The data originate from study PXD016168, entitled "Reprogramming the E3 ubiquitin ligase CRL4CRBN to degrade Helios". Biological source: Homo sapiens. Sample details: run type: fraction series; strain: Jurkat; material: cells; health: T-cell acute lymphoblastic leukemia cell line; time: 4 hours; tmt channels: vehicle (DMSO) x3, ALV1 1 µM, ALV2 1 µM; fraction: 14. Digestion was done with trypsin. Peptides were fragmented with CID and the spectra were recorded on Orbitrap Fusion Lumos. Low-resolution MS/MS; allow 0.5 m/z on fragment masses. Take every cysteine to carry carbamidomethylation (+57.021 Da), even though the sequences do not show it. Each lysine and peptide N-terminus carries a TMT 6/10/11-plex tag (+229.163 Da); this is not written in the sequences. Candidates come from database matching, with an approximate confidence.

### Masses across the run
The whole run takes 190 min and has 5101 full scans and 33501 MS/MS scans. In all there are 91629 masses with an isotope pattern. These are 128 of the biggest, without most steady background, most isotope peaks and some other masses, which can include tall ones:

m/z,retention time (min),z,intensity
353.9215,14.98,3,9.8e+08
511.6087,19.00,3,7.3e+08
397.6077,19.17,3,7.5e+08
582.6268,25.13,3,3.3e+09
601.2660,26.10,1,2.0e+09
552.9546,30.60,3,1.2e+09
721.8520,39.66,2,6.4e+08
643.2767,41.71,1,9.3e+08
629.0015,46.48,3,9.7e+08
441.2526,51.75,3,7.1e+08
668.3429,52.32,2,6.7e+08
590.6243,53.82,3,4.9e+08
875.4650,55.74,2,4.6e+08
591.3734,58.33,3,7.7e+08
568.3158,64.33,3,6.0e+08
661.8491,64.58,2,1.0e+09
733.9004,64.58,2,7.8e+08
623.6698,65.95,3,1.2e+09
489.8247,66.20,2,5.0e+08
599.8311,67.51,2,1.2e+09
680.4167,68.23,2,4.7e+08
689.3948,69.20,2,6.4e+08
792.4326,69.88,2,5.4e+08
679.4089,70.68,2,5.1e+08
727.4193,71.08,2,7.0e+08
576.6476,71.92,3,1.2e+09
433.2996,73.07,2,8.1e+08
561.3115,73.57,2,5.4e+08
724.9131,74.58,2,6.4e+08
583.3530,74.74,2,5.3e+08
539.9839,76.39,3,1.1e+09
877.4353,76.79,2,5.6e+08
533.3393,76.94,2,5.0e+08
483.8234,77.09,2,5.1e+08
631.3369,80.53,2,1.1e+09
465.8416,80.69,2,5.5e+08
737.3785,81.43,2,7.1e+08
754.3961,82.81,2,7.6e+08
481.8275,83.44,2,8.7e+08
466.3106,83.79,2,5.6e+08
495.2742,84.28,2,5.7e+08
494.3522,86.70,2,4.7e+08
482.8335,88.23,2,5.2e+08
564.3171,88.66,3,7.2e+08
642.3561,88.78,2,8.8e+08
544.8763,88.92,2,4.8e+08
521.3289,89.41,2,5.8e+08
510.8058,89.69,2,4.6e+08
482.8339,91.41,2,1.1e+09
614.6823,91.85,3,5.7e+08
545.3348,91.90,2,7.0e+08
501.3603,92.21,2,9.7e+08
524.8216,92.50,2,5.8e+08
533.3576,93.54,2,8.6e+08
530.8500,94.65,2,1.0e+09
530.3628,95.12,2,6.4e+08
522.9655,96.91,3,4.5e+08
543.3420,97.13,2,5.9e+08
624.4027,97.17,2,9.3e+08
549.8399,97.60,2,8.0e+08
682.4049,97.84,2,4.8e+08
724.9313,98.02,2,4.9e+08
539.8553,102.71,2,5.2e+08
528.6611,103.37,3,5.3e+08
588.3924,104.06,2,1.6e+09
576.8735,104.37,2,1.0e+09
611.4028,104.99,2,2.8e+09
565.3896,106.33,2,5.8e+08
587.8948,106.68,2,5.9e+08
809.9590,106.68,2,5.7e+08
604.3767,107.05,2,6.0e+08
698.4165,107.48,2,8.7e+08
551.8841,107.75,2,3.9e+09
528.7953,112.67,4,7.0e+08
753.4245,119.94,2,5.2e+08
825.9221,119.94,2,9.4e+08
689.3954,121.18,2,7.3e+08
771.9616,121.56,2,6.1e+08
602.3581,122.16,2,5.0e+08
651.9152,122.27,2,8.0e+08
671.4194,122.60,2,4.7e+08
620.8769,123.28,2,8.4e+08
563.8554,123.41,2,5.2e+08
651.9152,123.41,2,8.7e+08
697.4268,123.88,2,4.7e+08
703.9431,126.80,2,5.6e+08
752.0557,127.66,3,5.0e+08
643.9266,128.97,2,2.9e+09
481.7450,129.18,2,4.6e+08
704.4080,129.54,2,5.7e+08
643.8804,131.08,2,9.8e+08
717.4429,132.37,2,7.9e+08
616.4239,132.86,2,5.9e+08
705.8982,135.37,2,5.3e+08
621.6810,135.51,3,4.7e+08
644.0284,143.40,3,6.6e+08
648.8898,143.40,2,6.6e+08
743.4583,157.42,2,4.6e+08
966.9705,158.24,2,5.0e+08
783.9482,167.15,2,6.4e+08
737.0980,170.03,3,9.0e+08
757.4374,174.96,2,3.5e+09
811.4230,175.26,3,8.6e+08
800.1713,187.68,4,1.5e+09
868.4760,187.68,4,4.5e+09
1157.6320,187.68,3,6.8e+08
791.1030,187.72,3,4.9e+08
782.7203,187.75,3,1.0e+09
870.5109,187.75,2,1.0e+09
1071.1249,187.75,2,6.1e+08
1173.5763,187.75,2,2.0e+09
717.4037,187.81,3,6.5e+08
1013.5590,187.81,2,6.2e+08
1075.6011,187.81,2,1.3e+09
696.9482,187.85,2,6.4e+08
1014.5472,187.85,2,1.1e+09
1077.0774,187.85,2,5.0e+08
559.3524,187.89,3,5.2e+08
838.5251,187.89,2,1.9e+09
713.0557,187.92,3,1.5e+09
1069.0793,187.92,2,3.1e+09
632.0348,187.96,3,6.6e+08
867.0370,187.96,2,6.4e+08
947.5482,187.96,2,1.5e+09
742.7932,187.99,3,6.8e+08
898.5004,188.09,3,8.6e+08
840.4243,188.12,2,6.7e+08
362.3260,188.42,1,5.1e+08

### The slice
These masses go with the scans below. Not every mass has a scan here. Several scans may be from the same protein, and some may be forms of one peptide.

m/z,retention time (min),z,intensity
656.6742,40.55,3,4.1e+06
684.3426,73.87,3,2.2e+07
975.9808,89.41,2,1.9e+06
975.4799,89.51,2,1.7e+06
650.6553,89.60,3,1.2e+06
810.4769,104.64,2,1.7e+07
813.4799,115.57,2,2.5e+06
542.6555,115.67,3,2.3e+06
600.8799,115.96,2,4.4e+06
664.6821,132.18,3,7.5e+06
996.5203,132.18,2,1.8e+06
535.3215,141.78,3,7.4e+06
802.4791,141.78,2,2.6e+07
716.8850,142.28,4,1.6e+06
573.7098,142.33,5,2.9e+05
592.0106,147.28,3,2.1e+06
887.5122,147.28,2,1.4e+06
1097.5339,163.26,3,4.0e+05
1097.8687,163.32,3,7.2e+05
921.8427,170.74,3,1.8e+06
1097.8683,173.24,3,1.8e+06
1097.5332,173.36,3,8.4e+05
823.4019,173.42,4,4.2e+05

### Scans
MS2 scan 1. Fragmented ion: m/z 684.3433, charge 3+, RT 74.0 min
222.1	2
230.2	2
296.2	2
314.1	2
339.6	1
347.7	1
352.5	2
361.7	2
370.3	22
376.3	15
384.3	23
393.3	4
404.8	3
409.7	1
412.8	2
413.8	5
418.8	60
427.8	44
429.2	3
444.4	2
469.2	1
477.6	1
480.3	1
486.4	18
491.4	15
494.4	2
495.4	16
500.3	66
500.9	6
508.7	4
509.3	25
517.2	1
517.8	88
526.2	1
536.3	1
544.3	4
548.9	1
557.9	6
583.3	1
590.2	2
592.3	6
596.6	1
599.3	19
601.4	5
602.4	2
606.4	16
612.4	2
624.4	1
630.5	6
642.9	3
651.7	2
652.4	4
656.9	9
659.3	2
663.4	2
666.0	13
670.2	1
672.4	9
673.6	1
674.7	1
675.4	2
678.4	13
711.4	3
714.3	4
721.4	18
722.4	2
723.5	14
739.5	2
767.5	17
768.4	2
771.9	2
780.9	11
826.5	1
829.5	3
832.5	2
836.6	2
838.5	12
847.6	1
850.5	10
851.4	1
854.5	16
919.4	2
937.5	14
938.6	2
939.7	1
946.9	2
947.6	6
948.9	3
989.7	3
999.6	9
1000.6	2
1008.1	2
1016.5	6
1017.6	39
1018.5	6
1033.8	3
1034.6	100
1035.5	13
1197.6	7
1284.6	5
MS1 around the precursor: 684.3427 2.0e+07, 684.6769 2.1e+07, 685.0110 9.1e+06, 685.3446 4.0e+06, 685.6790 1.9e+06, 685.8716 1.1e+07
Candidate: LTWHSYPSEDDDK
Match probability: 99%
Source protein: Chromobox protein homolog 1 (CBX1, P83916)
Ion assignments: {"y1": 376.3, "b4²⁺": 384.3, "b5-H2O²⁺": 418.8, "b5²⁺": 427.8, "b2": 444.4, "y2": 491.4, "b6-H2O²⁺": 500.3, "y7²⁺": 517.8, "b7²⁺": 557.9, "b8-H2O²⁺": 592.3, "y8²⁺": 599.3, "b8²⁺": 601.4, "y3": 606.4, "b3": 630.5, "y9²⁺": 642.9, "b9-H2O²⁺": 656.9, "b9²⁺": 666.0, "parent-H2O³⁺": 678.4, "y10²⁺": 711.4, "y4": 721.4, "y4 iso1": 722.4, "b10²⁺": 723.5, "a4": 739.5, "b4": 767.5, "b4 iso1": 768.4, "b11-H2O²⁺": 771.9, "b11²⁺": 780.9, "b12-H2O²⁺": 829.5, "y5-H2O": 832.5, "b12²⁺": 838.5, "y5": 850.5, "y5 iso1": 851.4, "b5": 854.5, "y6": 937.5, "y6 iso1": 938.6, "b6-H2O": 999.6, "b6-H2O iso1": 1000.6, "y7-H2O": 1016.5, "b6": 1017.6, "b6 iso1": 1018.5, "y7": 1034.6, "y7 iso1": 1035.5, "y8": 1197.6, "y9": 1284.6}

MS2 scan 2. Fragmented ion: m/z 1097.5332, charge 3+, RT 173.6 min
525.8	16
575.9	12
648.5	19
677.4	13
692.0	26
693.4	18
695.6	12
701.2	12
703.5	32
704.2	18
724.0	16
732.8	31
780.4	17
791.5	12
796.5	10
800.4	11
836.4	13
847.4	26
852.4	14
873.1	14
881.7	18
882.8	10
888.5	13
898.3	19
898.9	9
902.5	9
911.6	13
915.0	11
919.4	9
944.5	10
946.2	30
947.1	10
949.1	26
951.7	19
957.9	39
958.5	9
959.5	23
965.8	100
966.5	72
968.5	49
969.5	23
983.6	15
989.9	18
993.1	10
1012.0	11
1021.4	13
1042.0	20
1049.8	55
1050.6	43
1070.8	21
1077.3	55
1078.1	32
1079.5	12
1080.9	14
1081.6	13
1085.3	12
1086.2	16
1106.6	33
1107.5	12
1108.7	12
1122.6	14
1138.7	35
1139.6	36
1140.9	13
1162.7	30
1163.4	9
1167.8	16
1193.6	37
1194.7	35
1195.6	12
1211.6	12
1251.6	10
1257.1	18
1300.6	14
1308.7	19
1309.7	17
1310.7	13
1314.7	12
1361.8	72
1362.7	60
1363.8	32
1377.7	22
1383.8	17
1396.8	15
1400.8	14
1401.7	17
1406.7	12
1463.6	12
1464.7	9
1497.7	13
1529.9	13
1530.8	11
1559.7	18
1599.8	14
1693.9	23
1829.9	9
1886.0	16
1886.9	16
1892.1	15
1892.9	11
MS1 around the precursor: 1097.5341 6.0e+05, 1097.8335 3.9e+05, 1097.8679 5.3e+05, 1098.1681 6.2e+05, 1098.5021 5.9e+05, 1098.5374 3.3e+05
Candidate: M(ox)HYPGAFTYSPTPVTSGIGIGMSAMGSATR
Match probability: 98%
Source protein: Runt-related transcription factor 1 (RUNX1, Q01196)
Ion assignments: {"b8²⁺": 575.9, "b3": 677.4, "y7": 693.4, "b10²⁺": 701.2, "y8": 780.4, "b6": 902.5, "y9": 911.6, "y20²⁺": 946.2, "y10": 968.5, "y10 iso1": 969.5, "y21²⁺": 989.9, "b7": 1049.8, "b7 iso1": 1050.6, "b18²⁺": 1077.3, "y11": 1081.6, "y12": 1138.7, "y13": 1251.6, "y14": 1308.7, "y14 iso1": 1309.7, "b10 or b25²⁺": 1400.8, "b11": 1497.7}

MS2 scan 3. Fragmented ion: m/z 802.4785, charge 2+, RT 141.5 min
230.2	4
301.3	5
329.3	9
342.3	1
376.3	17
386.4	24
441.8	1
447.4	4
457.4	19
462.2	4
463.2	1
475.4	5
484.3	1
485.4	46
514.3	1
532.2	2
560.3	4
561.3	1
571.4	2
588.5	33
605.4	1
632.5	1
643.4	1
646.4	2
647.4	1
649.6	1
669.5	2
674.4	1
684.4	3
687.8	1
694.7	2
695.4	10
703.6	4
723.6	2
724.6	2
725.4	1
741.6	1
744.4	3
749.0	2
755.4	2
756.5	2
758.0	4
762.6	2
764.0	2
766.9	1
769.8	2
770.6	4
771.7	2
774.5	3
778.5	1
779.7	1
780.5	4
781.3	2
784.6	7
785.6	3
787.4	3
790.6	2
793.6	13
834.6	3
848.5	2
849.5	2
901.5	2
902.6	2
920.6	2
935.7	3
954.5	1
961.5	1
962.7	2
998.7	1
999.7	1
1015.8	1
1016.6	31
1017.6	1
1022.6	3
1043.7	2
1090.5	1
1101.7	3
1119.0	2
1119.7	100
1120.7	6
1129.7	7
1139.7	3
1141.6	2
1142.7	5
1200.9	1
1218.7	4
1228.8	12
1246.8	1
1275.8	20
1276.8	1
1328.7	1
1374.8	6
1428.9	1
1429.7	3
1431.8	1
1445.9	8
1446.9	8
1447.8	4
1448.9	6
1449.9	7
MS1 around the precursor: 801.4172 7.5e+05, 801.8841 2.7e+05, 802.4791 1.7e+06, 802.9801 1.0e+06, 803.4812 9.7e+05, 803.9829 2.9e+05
Candidate: VGVPSTMDLVK
Match probability: 99%
Source protein: ATP-dependent RNA helicase DDX50 (DDX50, Q9BQ39)
Ion assignments: {"a1": 301.3, "b1": 329.3, "y1": 376.3, "b2": 386.4, "a3 or y2-H2O": 457.4, "y2": 475.4, "b3": 485.4, "y3": 588.5, "b5": 669.5, "y4": 703.6, "b6": 770.6, "b6 iso1": 771.7, "parent-H2O²⁺": 793.6, "y5": 834.6, "b7": 901.5, "b7 iso1": 902.6, "y6": 935.7, "b8": 1016.6, "b8 iso1": 1017.6, "y7": 1022.6, "y8": 1119.7, "y8 iso1": 1120.7, "b9": 1129.7, "y9": 1218.7, "b10": 1228.8, "y10": 1275.8, "y10 iso1": 1276.8}

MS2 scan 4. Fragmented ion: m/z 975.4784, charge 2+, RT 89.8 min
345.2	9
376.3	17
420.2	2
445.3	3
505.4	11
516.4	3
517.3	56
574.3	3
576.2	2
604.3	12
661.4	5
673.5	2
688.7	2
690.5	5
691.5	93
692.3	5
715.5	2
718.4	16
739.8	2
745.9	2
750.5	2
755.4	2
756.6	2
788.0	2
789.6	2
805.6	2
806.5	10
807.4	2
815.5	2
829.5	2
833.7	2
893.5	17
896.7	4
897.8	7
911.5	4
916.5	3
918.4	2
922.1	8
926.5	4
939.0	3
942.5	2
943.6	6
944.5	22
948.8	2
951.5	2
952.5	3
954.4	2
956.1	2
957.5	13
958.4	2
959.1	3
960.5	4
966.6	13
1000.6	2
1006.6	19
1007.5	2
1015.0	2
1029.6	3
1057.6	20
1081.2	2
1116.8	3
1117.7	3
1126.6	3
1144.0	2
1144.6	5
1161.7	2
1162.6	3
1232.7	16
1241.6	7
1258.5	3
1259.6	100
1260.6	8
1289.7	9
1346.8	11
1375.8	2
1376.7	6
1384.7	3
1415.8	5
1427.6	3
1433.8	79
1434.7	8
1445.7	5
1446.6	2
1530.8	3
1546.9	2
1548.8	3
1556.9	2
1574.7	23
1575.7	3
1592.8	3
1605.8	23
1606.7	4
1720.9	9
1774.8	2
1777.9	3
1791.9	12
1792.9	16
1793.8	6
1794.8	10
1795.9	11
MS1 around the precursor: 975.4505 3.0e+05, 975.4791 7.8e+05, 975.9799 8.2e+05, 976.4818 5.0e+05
Candidate: DGDSGGPELSDWEK
Match probability: 99%
Source protein: Serine/threonine-protein phosphatase 2A regulatory subunit B'' subunit beta (PPP2R3B, Q9Y5P8)
Ion assignments: {"b1": 345.2, "y1": 376.3, "y2": 505.4, "b3": 517.3, "b4": 604.3, "b5": 661.4, "y3-H2O": 673.5, "a6": 690.5, "y3": 691.5, "y3 iso1": 692.3, "b6": 718.4, "y4": 806.5, "y4 iso1": 807.4, "b7": 815.5, "y5": 893.5, "a8": 916.5, "b8-H2O": 926.5, "b8": 944.5, "parent-H2O²⁺": 966.6, "y6": 1006.6, "y6 iso1": 1007.5, "a9": 1029.6, "b9": 1057.6, "b10-H2O": 1126.6, "b10": 1144.6, "y8": 1232.7, "b11-H2O": 1241.6, "b11": 1259.6, "b11 iso1": 1260.6, "y9": 1289.7, "y10": 1346.8, "y11-H2O": 1415.8, "y11": 1433.8, "y11 iso1": 1434.7, "b12": 1445.7, "b12 iso1": 1446.6, "y12-H2O": 1530.8, "a13": 1546.9, "y12": 1548.8, "b13": 1574.7, "b13 iso1": 1575.7, "y13": 1605.8, "y13 iso1": 1606.7}

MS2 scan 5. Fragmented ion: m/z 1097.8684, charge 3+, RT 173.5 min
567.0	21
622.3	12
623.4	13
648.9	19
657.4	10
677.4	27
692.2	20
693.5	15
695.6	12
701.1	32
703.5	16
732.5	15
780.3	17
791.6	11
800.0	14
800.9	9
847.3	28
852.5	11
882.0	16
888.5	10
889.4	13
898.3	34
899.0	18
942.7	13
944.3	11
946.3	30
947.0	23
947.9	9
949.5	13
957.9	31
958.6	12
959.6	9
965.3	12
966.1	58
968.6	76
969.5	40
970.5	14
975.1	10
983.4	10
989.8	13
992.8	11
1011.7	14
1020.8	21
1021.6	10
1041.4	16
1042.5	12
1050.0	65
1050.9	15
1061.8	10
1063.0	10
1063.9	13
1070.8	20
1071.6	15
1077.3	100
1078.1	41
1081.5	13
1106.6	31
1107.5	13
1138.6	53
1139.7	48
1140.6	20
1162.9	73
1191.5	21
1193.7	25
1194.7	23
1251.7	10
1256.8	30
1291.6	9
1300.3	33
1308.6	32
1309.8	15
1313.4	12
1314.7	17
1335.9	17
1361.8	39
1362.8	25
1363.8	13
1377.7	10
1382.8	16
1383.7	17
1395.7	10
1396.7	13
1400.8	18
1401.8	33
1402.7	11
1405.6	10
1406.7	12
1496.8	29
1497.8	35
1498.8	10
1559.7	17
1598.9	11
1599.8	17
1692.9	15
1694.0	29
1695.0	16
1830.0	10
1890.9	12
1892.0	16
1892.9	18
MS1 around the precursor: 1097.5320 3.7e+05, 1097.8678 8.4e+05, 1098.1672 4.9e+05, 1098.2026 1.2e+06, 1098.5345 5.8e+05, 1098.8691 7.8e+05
Candidate: M(ox)HYPGAFTYSPTPVTSGIGIGMSAMGSATR as its M+1 isotope
Match probability: 98%
Source protein: Runt-related transcription factor 1 (RUNX1, Q01196)
Ion assignments: {"y6": 622.3, "b9²⁺": 657.4, "b3": 677.4, "y7": 693.5, "b10²⁺": 701.1, "y8": 780.3, "b12²⁺": 800.0, "y18²⁺": 847.3, "b14²⁺": 898.3, "y20²⁺": 946.3, "y10": 968.6, "y10 iso1": 969.5, "y21²⁺": 989.8, "b17-H2O²⁺": 1011.7, "b17²⁺": 1020.8, "b18²⁺": 1077.3, "y11": 1081.5, "y12": 1138.6, "y12 iso1": 1139.7, "y13": 1251.7, "y14": 1308.6, "y14 iso1": 1309.8, "y15": 1395.7, "b10 or b25²⁺": 1400.8, "y16": 1496.8, "b11": 1497.8, "b11 iso1": 1498.8, "b12": 1598.9, "y18": 1692.9}

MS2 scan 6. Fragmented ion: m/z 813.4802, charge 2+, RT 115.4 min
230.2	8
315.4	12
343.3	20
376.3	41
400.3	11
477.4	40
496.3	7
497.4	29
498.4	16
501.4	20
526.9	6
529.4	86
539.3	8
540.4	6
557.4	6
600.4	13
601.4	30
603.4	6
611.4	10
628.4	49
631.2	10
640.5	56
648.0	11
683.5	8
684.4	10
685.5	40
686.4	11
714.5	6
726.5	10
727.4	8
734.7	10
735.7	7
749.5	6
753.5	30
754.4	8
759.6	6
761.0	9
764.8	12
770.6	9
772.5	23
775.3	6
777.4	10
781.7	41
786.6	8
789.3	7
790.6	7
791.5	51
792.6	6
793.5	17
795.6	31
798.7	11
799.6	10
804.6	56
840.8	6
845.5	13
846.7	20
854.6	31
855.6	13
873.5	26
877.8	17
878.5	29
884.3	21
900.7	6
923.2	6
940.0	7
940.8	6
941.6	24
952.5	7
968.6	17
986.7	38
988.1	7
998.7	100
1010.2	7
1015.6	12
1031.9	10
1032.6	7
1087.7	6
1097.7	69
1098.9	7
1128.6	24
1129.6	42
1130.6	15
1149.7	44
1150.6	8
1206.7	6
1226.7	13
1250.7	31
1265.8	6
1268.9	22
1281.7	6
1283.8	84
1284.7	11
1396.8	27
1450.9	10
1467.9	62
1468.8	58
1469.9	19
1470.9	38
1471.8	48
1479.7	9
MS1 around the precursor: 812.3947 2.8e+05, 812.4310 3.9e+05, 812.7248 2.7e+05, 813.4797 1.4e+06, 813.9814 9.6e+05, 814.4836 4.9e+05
Candidate: LGEVGSTLYTK
Match probability: 99%
Source protein: LIM domain only protein 3 (LMO3, Q8TAP4) (or a close relative)
Ion assignments: {"a1": 315.4, "b1": 343.3, "y1": 376.3, "b2": 400.3, "y2": 477.4, "a3": 501.4, "b3": 529.4, "a4": 600.4, "b4": 628.4, "y3": 640.5, "b5": 685.5, "b5 iso1": 686.4, "y4": 753.5, "y4 iso1": 754.4, "b6": 772.5, "parent-H2O²⁺": 804.6, "a7": 845.5, "y5": 854.6, "b7": 873.5, "y6": 941.6, "b8-H2O": 968.6, "b8": 986.7, "y7": 998.7, "y8": 1097.7, "y8 iso1": 1098.9, "b9": 1149.7, "b9 iso1": 1150.6, "y9": 1226.7, "b10": 1250.7, "y10-H2O": 1265.8, "y10": 1283.8, "y10 iso1": 1284.7}

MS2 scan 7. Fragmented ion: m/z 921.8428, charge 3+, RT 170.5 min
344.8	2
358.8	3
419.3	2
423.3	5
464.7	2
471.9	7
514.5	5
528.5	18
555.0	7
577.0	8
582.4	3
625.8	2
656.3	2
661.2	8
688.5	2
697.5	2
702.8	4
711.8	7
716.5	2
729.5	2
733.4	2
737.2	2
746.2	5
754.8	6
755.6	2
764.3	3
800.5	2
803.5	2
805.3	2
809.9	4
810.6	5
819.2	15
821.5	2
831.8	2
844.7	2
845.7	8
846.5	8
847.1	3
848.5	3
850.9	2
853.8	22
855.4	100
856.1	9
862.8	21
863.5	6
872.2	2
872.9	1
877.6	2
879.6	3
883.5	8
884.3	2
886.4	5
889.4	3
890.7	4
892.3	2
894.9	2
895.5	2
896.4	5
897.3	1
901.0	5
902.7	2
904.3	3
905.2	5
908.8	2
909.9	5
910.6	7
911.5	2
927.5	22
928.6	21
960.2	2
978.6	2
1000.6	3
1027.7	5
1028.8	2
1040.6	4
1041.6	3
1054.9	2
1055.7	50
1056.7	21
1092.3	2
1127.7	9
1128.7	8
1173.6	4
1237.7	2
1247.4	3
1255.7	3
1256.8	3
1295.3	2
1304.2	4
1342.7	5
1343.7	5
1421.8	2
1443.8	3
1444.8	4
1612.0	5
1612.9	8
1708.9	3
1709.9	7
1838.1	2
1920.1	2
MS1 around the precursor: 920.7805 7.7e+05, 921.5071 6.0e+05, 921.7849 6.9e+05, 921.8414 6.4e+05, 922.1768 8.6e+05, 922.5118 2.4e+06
Candidate: KEEPLPPATSQSIPTFYFPR
Match probability: 99%
Source protein: Serine/threonine-protein phosphatase 2A regulatory subunit B'' subunit beta (PPP2R3B, Q9Y5P8)
Ion assignments: {"b2²⁺": 358.8, "b3²⁺": 423.3, "b4²⁺": 471.9, "b5²⁺": 528.5, "b6²⁺": 577.0, "y4": 582.4, "b8²⁺": 661.2, "b11²⁺": 819.2, "b3": 845.7, "b12-H2O²⁺": 853.8, "y15²⁺": 855.4, "b12²⁺": 862.8, "y7": 927.5, "a5": 1027.7, "y8": 1040.6, "b5": 1055.7, "b5 iso1": 1056.7, "y9": 1127.7, "y9 iso1": 1128.7, "y10": 1255.7, "y10 iso1": 1256.8, "y11": 1342.7, "y11 iso1": 1343.7, "y12": 1443.8, "y14": 1612.0, "y15": 1708.9}

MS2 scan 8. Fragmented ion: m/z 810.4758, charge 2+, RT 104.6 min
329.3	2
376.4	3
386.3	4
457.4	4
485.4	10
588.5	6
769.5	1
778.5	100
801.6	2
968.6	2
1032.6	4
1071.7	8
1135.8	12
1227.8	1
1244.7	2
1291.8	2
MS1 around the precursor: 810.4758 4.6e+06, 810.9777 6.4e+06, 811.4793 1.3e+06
Compared with scan 3, this peptide measures about 15.99 Da heavier. The peaks in common include that scan's b1, b2, b3, y1 and y3. Moved by the same mass: scan 3's b8 to 1032.6, b10 to 1244.7, y8 to 1135.8, y10 to 1291.8.
Candidate: VGVPSTM(ox)DLVK
Match probability: 99%
Source protein: ATP-dependent RNA helicase DDX50 (DDX50, Q9BQ39)
Ion assignments: {"b1": 329.3, "y1": 376.4, "b2": 386.3, "b3": 485.4, "y3": 588.5, "b8": 1032.6, "y8": 1135.8, "b10": 1244.7, "y10": 1291.8}

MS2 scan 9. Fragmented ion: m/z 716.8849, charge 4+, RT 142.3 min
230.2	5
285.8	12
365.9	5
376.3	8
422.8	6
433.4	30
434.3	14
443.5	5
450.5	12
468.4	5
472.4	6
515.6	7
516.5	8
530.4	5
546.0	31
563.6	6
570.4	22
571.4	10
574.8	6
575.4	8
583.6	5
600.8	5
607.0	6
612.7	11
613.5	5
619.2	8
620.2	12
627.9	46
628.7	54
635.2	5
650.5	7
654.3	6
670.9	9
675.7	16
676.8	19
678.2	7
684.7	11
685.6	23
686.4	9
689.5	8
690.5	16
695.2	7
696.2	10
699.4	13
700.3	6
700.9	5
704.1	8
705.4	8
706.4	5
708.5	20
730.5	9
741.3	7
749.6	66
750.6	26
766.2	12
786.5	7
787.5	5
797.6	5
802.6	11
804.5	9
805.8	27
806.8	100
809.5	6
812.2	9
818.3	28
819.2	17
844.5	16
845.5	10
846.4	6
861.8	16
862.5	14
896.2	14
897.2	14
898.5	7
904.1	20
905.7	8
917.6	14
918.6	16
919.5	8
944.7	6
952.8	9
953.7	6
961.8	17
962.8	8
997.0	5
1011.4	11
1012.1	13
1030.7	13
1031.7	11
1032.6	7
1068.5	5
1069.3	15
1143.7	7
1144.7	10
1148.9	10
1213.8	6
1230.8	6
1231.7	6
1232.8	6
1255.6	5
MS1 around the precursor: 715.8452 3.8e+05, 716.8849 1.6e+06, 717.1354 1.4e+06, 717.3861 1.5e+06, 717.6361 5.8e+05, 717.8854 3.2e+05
Candidate: VEVCSLLLSHGADPTLVNCHGK
Match probability: 99%
Source protein: Poly [ADP-ribose] polymerase tankyrase-1 (TNKS, O95271)
Ion assignments: {"y3²⁺": 285.8, "y4²⁺": 365.9, "y1": 376.3, "y2": 433.4, "y6²⁺": 472.4, "y13³⁺": 546.0, "y3": 570.4, "y3 iso1": 571.4, "y15³⁺": 612.7, "y9²⁺": 627.9, "b10²⁺": 684.7, "y10²⁺": 685.6, "a4": 689.5, "b4-H2O": 699.4, "b4-H2O iso1": 700.3, "b11-H2O²⁺": 704.1, "y4": 730.5, "y12²⁺": 749.6, "b5-H2O": 786.5, "b5": 804.5, "y13²⁺": 818.3, "y5": 844.5, "y5 iso1": 845.5, "y14²⁺": 861.8, "b15-H2O²⁺": 896.2, "b6": 917.6, "b16²⁺": 961.8, "b17²⁺": 1011.4, "b7": 1030.7, "b8": 1143.7, "b9": 1230.8, "b9 iso1": 1231.7}

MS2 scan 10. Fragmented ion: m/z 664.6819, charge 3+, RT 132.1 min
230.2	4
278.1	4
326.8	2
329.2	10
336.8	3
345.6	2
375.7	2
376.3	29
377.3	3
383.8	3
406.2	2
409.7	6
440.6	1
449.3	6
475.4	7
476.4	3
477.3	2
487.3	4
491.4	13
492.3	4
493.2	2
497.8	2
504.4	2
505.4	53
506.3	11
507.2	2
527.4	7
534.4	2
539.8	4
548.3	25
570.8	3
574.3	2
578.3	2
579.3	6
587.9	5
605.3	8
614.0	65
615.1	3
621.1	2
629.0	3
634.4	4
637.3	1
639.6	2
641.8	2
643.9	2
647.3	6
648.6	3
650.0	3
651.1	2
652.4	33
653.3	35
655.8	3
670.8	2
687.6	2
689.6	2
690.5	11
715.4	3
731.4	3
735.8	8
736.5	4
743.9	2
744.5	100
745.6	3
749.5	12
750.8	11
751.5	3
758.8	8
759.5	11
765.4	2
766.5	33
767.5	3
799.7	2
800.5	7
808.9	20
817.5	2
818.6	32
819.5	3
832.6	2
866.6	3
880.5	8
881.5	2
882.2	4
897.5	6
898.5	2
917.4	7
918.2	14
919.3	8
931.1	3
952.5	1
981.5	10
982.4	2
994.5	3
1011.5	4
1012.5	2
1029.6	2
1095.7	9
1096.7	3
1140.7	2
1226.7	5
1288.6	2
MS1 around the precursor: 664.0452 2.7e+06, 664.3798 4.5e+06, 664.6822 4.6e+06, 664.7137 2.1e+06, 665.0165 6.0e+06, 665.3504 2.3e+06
Candidate: VPTYQYNMNFEK
Match probability: 99%
Source protein: Caspase-7 (CASP7, P55210)
Ion assignments: {"b1": 329.2, "y1": 376.3, "y1 iso1": 377.3, "y5²⁺": 449.3, "y2-H2O": 487.3, "b6²⁺": 491.4, "y2": 505.4, "b3": 527.4, "b7²⁺": 548.3, "y7²⁺": 587.9, "b8²⁺": 614.0, "y3-H2O": 634.4, "y3": 652.4, "b4": 690.5, "b10²⁺": 744.5, "y4-NH3": 749.5, "y4": 766.5, "y4 iso1": 767.5, "b11²⁺": 808.9, "b5": 818.6, "b5 iso1": 819.5, "y5-NH3": 880.5, "y5-NH3 iso1": 881.5, "y5": 897.5, "y5 iso1": 898.5, "b6": 981.5, "b6 iso1": 982.4, "y6": 1011.5, "y6 iso1": 1012.5, "b7": 1095.7, "b7 iso1": 1096.7, "b8": 1226.7}

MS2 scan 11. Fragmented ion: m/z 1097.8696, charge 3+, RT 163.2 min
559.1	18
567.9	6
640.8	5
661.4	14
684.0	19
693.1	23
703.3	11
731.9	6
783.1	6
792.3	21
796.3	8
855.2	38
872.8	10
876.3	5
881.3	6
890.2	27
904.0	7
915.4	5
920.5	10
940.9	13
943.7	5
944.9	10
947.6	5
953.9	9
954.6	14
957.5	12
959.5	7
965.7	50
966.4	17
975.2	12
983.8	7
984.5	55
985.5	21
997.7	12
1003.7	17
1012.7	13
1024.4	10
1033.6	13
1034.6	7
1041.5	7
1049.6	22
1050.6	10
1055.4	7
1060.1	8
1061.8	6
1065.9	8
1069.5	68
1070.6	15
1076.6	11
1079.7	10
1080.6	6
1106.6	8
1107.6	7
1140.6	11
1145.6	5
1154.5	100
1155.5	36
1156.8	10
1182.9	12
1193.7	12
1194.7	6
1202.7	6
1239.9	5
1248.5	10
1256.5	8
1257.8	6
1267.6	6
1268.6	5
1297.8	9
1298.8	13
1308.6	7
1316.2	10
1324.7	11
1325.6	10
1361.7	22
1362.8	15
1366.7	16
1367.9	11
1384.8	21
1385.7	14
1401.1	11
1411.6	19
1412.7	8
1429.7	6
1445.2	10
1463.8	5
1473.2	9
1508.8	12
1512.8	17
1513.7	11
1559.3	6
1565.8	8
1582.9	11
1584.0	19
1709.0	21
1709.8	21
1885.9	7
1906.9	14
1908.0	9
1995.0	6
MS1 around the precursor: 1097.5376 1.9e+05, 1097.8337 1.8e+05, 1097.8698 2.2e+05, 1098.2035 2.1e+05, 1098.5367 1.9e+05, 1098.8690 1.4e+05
Candidate: MHYPGAFTYSPTPVTSGIGIGMSAM(ox)GSATR as its M+1 isotope
Match probability: 85%
Could also be: MHYPGAFTYSPTPVTSGIGIGM(ox)SAMGSATR as its M+1 isotope [15%]
Source protein: Runt-related transcription factor 1 (RUNX1, Q01196)
Ion assignments, assuming the first: {"b8²⁺": 567.9, "b3": 661.4, "b10²⁺": 693.1, "b12²⁺": 792.3, "y8": 796.3, "y18²⁺": 855.2, "b14²⁺": 890.2, "b15²⁺": 940.9, "y10-H2O": 966.4, "b16-H2O²⁺": 975.2, "y10": 984.5, "y10 iso1": 985.5, "y21²⁺": 997.7, "b17-H2O²⁺": 1003.7, "b17²⁺": 1012.7, "b7": 1033.6, "b7 iso1": 1034.6, "b18-H2O²⁺": 1060.1, "b18²⁺": 1069.5, "y12 or b20²⁺": 1154.5, "b21²⁺": 1182.9, "b22²⁺": 1248.5, "y13": 1267.6, "y13 iso1": 1268.6, "b9": 1297.8, "y14": 1324.7, "y14 iso1": 1325.6, "b10-H2O": 1366.7, "b10-H2O iso1": 1367.9, "b10": 1384.8, "b10 iso1": 1385.7, "b25²⁺": 1401.1, "y15": 1411.6, "y15 iso1": 1412.7, "b27²⁺": 1473.2, "y16": 1512.8, "y16 iso1": 1513.7, "b12": 1582.9, "y18": 1709.0, "y18 iso1": 1709.8, "y20": 1906.9, "y20 iso1": 1908.0}

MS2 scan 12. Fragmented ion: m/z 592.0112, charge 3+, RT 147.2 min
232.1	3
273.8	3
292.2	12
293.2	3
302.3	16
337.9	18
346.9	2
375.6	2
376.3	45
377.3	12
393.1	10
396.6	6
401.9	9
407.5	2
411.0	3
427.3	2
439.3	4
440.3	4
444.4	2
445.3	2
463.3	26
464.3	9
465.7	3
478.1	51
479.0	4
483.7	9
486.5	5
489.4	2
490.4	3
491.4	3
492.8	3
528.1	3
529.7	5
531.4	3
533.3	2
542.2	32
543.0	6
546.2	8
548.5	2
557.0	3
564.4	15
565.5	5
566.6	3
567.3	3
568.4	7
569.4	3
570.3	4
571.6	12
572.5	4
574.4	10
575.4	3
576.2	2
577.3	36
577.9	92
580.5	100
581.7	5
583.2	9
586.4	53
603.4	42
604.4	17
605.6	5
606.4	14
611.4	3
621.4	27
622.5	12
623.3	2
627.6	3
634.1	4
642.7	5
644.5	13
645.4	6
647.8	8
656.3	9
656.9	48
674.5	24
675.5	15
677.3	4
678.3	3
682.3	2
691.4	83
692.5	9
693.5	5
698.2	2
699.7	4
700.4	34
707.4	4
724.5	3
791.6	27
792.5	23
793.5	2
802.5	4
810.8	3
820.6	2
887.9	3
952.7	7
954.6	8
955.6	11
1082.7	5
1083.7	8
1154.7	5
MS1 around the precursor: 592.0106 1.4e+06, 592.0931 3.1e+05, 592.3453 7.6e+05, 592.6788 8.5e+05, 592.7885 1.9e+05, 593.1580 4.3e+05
Candidate: TLSIFYQAGTSK
Match probability: 99%
Source protein: Neurofibromin (NF1, P21359)
Ion assignments: {"y1": 376.3, "y1 iso1": 377.3, "y6-H2O²⁺": 401.9, "y6²⁺": 411.0, "b2": 444.4, "y2": 463.3, "y2 iso1": 464.3, "b6²⁺": 478.1, "b3": 531.4, "b7²⁺": 542.2, "y3": 564.4, "y3 iso1": 565.5, "b8²⁺": 577.3, "parent-H2O³⁺": 586.4, "y4-H2O": 603.4, "y4": 621.4, "b4": 644.5, "b4 iso1": 645.4, "b10²⁺": 656.3, "y5-H2O": 674.5, "y5": 692.5, "y5 iso1": 693.5, "b5": 791.6, "y6": 820.6, "b6": 954.6, "b7": 1082.7}

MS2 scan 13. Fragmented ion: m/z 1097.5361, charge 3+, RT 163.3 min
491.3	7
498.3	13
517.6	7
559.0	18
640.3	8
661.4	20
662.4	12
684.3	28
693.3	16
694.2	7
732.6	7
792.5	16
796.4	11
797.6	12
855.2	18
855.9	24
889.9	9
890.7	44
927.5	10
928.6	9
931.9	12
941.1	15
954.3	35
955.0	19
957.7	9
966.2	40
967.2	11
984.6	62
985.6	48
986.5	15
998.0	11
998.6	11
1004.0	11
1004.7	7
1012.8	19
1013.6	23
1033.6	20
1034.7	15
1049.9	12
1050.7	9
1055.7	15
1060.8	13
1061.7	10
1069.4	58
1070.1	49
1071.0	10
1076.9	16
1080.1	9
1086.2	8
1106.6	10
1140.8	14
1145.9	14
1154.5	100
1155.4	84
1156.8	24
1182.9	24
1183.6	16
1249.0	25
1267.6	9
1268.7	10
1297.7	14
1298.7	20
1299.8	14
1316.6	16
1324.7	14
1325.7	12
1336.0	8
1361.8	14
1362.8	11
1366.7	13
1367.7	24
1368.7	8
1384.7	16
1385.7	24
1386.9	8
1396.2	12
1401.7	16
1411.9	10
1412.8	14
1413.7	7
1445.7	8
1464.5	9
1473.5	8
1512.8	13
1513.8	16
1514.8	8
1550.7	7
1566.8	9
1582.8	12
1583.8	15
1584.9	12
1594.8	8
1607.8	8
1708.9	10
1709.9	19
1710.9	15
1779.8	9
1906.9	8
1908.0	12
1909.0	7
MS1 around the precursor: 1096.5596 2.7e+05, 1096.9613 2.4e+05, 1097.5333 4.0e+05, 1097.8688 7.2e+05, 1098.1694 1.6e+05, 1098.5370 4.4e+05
Candidate: MHYPGAFTYSPTPVTSGIGIGMSAM(ox)GSATR
Match probability: 50%
Could also be: MHYPGAFTYSPTPVTSGIGIGM(ox)SAMGSATR [50%]
Source protein: Runt-related transcription factor 1 (RUNX1, Q01196)
Ion assignments, assuming the first: {"y5": 491.3, "b2": 498.3, "b7²⁺": 517.6, "b3": 661.4, "y8": 796.4, "y17-H2O²⁺ or b5-H2O": 797.6, "y18²⁺": 855.2, "y9": 927.5, "y20²⁺": 954.3, "y10": 984.6, "y10 iso1": 985.6, "y21²⁺": 998.0, "b17²⁺": 1012.8, "b7": 1033.6, "b7 iso1": 1034.7, "b18²⁺": 1069.4, "y22-H2O²⁺": 1070.1, "y12": 1154.5, "y12 iso1": 1155.4, "b21²⁺": 1182.9, "y13": 1267.6, "b9": 1297.7, "y14": 1324.7, "y14 iso1": 1325.7, "b10-H2O": 1366.7, "b10": 1384.7, "y15": 1411.9, "y16": 1512.8, "b12": 1582.8, "b12 iso1": 1583.8, "y17-NH3": 1594.8, "y18": 1708.9, "y20": 1906.9}

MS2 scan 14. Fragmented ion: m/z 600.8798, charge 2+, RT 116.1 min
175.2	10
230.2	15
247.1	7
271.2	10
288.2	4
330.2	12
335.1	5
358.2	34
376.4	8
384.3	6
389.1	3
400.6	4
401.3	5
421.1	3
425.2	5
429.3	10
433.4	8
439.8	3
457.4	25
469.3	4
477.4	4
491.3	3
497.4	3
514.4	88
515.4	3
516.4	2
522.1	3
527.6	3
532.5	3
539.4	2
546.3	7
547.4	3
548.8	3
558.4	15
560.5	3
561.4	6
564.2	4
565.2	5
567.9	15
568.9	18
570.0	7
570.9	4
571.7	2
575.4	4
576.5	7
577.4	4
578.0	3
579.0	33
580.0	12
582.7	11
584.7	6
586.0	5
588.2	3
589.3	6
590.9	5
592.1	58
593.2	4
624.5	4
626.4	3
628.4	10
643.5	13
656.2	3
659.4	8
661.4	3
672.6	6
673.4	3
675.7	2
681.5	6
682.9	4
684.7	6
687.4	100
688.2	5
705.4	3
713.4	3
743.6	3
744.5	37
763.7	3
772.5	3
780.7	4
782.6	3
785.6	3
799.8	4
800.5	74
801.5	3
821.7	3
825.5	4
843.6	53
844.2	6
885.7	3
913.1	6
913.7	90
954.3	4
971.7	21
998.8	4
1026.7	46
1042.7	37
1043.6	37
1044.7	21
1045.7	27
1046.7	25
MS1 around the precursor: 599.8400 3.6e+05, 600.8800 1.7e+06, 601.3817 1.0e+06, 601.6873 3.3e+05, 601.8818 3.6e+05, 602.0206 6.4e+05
Candidate: QVTELLLR
Match probability: 99%
Source protein: Poly [ADP-ribose] polymerase tankyrase-1 (TNKS, O95271)
Ion assignments: {"y1": 175.2, "y2-NH3": 271.2, "y2": 288.2, "a1": 330.2, "b1": 358.2, "y3-NH3": 384.3, "y3": 401.3, "a2": 429.3, "b2": 457.4, "y4-NH3": 497.4, "y4": 514.4, "y4 iso1": 515.4, "b3": 558.4, "parent-H2O²⁺": 592.1, "y5": 643.5, "a4": 659.4, "b4": 687.4, "y6": 744.5, "b5": 800.5, "b5 iso1": 801.5, "y7": 843.6, "b6": 913.7, "b7": 1026.7}

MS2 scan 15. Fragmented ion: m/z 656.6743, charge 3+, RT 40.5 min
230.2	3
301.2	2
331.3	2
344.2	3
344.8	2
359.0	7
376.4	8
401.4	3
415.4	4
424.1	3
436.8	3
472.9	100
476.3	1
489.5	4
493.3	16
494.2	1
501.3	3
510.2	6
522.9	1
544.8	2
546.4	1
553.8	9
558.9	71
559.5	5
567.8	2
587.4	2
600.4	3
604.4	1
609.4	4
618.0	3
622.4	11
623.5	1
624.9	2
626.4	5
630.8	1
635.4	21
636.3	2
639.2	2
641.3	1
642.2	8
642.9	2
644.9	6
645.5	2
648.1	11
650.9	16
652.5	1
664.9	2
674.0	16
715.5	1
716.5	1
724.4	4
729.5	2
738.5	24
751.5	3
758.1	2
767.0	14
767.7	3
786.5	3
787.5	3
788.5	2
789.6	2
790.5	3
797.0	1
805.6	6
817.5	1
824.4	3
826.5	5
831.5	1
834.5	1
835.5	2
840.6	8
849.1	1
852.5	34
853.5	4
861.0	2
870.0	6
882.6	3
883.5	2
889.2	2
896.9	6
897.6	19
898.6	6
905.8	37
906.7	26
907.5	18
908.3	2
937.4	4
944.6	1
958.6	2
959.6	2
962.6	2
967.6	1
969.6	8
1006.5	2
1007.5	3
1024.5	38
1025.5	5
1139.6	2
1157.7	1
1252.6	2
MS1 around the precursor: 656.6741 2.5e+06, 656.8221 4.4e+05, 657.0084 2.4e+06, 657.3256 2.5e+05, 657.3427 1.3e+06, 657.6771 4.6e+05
Candidate: EKLN(deam)GDTEEGFNR
Match probability: 99%
Source protein: ATP-dependent RNA helicase DDX50 (DDX50, Q9BQ39)
Ion assignments: {"y6²⁺": 376.4, "b3²⁺": 415.4, "b4²⁺": 472.9, "y4": 493.3, "y4 iso1": 494.2, "b5²⁺": 501.3, "b6²⁺": 558.9, "b7²⁺": 609.4, "y5": 622.4, "y5 iso1": 623.5, "parent-H2O³⁺": 650.9, "b8²⁺": 674.0, "b9²⁺": 738.5, "y6": 751.5, "b10²⁺": 767.0, "y12²⁺": 805.6, "b11²⁺": 840.6, "y7": 852.5, "y7 iso1": 853.5, "b12²⁺": 897.6, "y9-NH3": 1007.5, "y9": 1024.5, "y9 iso1": 1025.5, "y10": 1139.6}

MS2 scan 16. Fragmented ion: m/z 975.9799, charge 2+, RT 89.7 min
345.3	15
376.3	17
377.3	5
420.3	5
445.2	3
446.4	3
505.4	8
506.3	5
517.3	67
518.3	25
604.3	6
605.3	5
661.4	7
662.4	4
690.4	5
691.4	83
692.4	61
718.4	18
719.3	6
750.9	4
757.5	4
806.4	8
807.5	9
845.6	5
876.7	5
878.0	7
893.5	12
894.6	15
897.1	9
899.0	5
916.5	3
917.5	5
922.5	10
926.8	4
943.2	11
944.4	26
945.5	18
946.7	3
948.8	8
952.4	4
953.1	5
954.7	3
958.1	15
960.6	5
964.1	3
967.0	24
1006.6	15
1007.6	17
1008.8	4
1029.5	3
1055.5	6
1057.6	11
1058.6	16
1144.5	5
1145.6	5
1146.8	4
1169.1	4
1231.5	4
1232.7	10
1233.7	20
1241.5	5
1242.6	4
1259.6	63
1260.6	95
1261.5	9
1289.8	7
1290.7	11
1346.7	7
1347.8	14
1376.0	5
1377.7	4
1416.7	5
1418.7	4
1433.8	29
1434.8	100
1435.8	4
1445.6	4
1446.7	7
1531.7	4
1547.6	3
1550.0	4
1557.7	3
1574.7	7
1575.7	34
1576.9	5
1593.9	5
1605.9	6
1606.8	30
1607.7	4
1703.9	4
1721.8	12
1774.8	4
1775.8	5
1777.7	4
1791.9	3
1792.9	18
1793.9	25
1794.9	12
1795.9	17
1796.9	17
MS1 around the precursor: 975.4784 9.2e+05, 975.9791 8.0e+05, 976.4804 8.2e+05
Candidate: DGDSGGPELSDWEK as its M+1 isotope
Match probability: 99%
Source protein: Serine/threonine-protein phosphatase 2A regulatory subunit B'' subunit beta (PPP2R3B, Q9Y5P8)
Ion assignments: {"b1": 345.3, "y1": 376.3, "y1 iso1": 377.3, "y2": 505.4, "b3": 517.3, "b3 iso1": 518.3, "b4": 604.3, "b5": 661.4, "b5 iso1": 662.4, "a6": 690.4, "y3": 691.4, "b6": 718.4, "b6 iso1": 719.3, "y4": 806.4, "y5": 893.5, "a8": 916.5, "b8": 944.4, "b8 iso1": 945.5, "y6": 1006.6, "a9": 1029.5, "b9": 1057.6, "b10": 1144.5, "y8": 1232.7, "b11-H2O": 1241.5, "b11-H2O iso1": 1242.6, "b11": 1259.6, "y9": 1289.8, "y10": 1346.7, "y11-NH3": 1416.7, "y11": 1433.8, "b12": 1445.6, "y12-NH3": 1531.7, "b13": 1574.7, "y13": 1605.9}

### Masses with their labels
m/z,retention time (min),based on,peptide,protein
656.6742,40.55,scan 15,EKLN(deam)GDTEEGFNR,DDX50
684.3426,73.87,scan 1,LTWHSYPSEDDDK,CBX1
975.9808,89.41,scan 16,DGDSGGPELSDWEK as its M+1 isotope,PPP2R3B
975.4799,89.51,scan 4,DGDSGGPELSDWEK,PPP2R3B
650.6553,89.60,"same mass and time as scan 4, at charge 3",DGDSGGPELSDWEK,PPP2R3B
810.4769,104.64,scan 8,VGVPSTM(ox)DLVK,DDX50
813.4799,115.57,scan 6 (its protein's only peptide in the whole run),LGEVGSTLYTK,LMO3 (or a close relative) (rests on one peptide)
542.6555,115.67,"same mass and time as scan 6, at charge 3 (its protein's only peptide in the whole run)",LGEVGSTLYTK,LMO3 (or a close relative) (rests on one peptide)
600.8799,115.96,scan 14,QVTELLLR,TNKS
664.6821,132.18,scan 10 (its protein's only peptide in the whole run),VPTYQYNMNFEK,CASP7 (rests on one peptide)
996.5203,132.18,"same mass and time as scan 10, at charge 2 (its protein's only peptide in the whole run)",VPTYQYNMNFEK,CASP7 (rests on one peptide)
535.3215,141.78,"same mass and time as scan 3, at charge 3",VGVPSTMDLVK,DDX50
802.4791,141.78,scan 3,VGVPSTMDLVK,DDX50
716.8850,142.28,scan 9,VEVCSLLLSHGADPTLVNCHGK,TNKS
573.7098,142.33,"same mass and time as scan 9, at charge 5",VEVCSLLLSHGADPTLVNCHGK,TNKS
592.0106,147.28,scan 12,TLSIFYQAGTSK,NF1
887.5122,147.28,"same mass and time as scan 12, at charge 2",TLSIFYQAGTSK,NF1
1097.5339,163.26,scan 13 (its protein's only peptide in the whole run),MHYPGAFTYSPTPVTSGIGIGMSAM(ox)GSATR (site uncertain),RUNX1 (rests on one peptide)
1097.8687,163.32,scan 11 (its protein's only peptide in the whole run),MHYPGAFTYSPTPVTSGIGIGMSAM(ox)GSATR as its M+1 isotope (site uncertain),RUNX1 (rests on one peptide)
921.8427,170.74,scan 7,KEEPLPPATSQSIPTFYFPR,PPP2R3B
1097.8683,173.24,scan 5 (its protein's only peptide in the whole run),M(ox)HYPGAFTYSPTPVTSGIGIGMSAMGSATR as its M+1 isotope,RUNX1 (rests on one peptide)
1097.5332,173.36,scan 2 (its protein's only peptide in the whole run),M(ox)HYPGAFTYSPTPVTSGIGIGMSAMGSATR,RUNX1 (rests on one peptide)
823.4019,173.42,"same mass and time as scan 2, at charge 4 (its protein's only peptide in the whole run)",M(ox)HYPGAFTYSPTPVTSGIGIGMSAMGSATR,RUNX1 (rests on one peptide)

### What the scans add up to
- Scans 3, 8 and 15: 2 peptides of ATP-dependent RNA helicase DDX50 (DDX50, Q9BQ39). These scans cover residues 68-80 and 514-524 of its 737 residues.
- Scans 4, 7 and 16: 2 peptides of Serine/threonine-protein phosphatase 2A regulatory subunit B'' subunit beta (PPP2R3B, Q9Y5P8). These scans cover residues 113-132 and 491-504 of its 575 residues.
- Scans 9 and 14: 2 peptides of Poly [ADP-ribose] polymerase tankyrase-1 (TNKS, O95271). These scans cover residues 448-469 and 539-546 of its 1327 residues.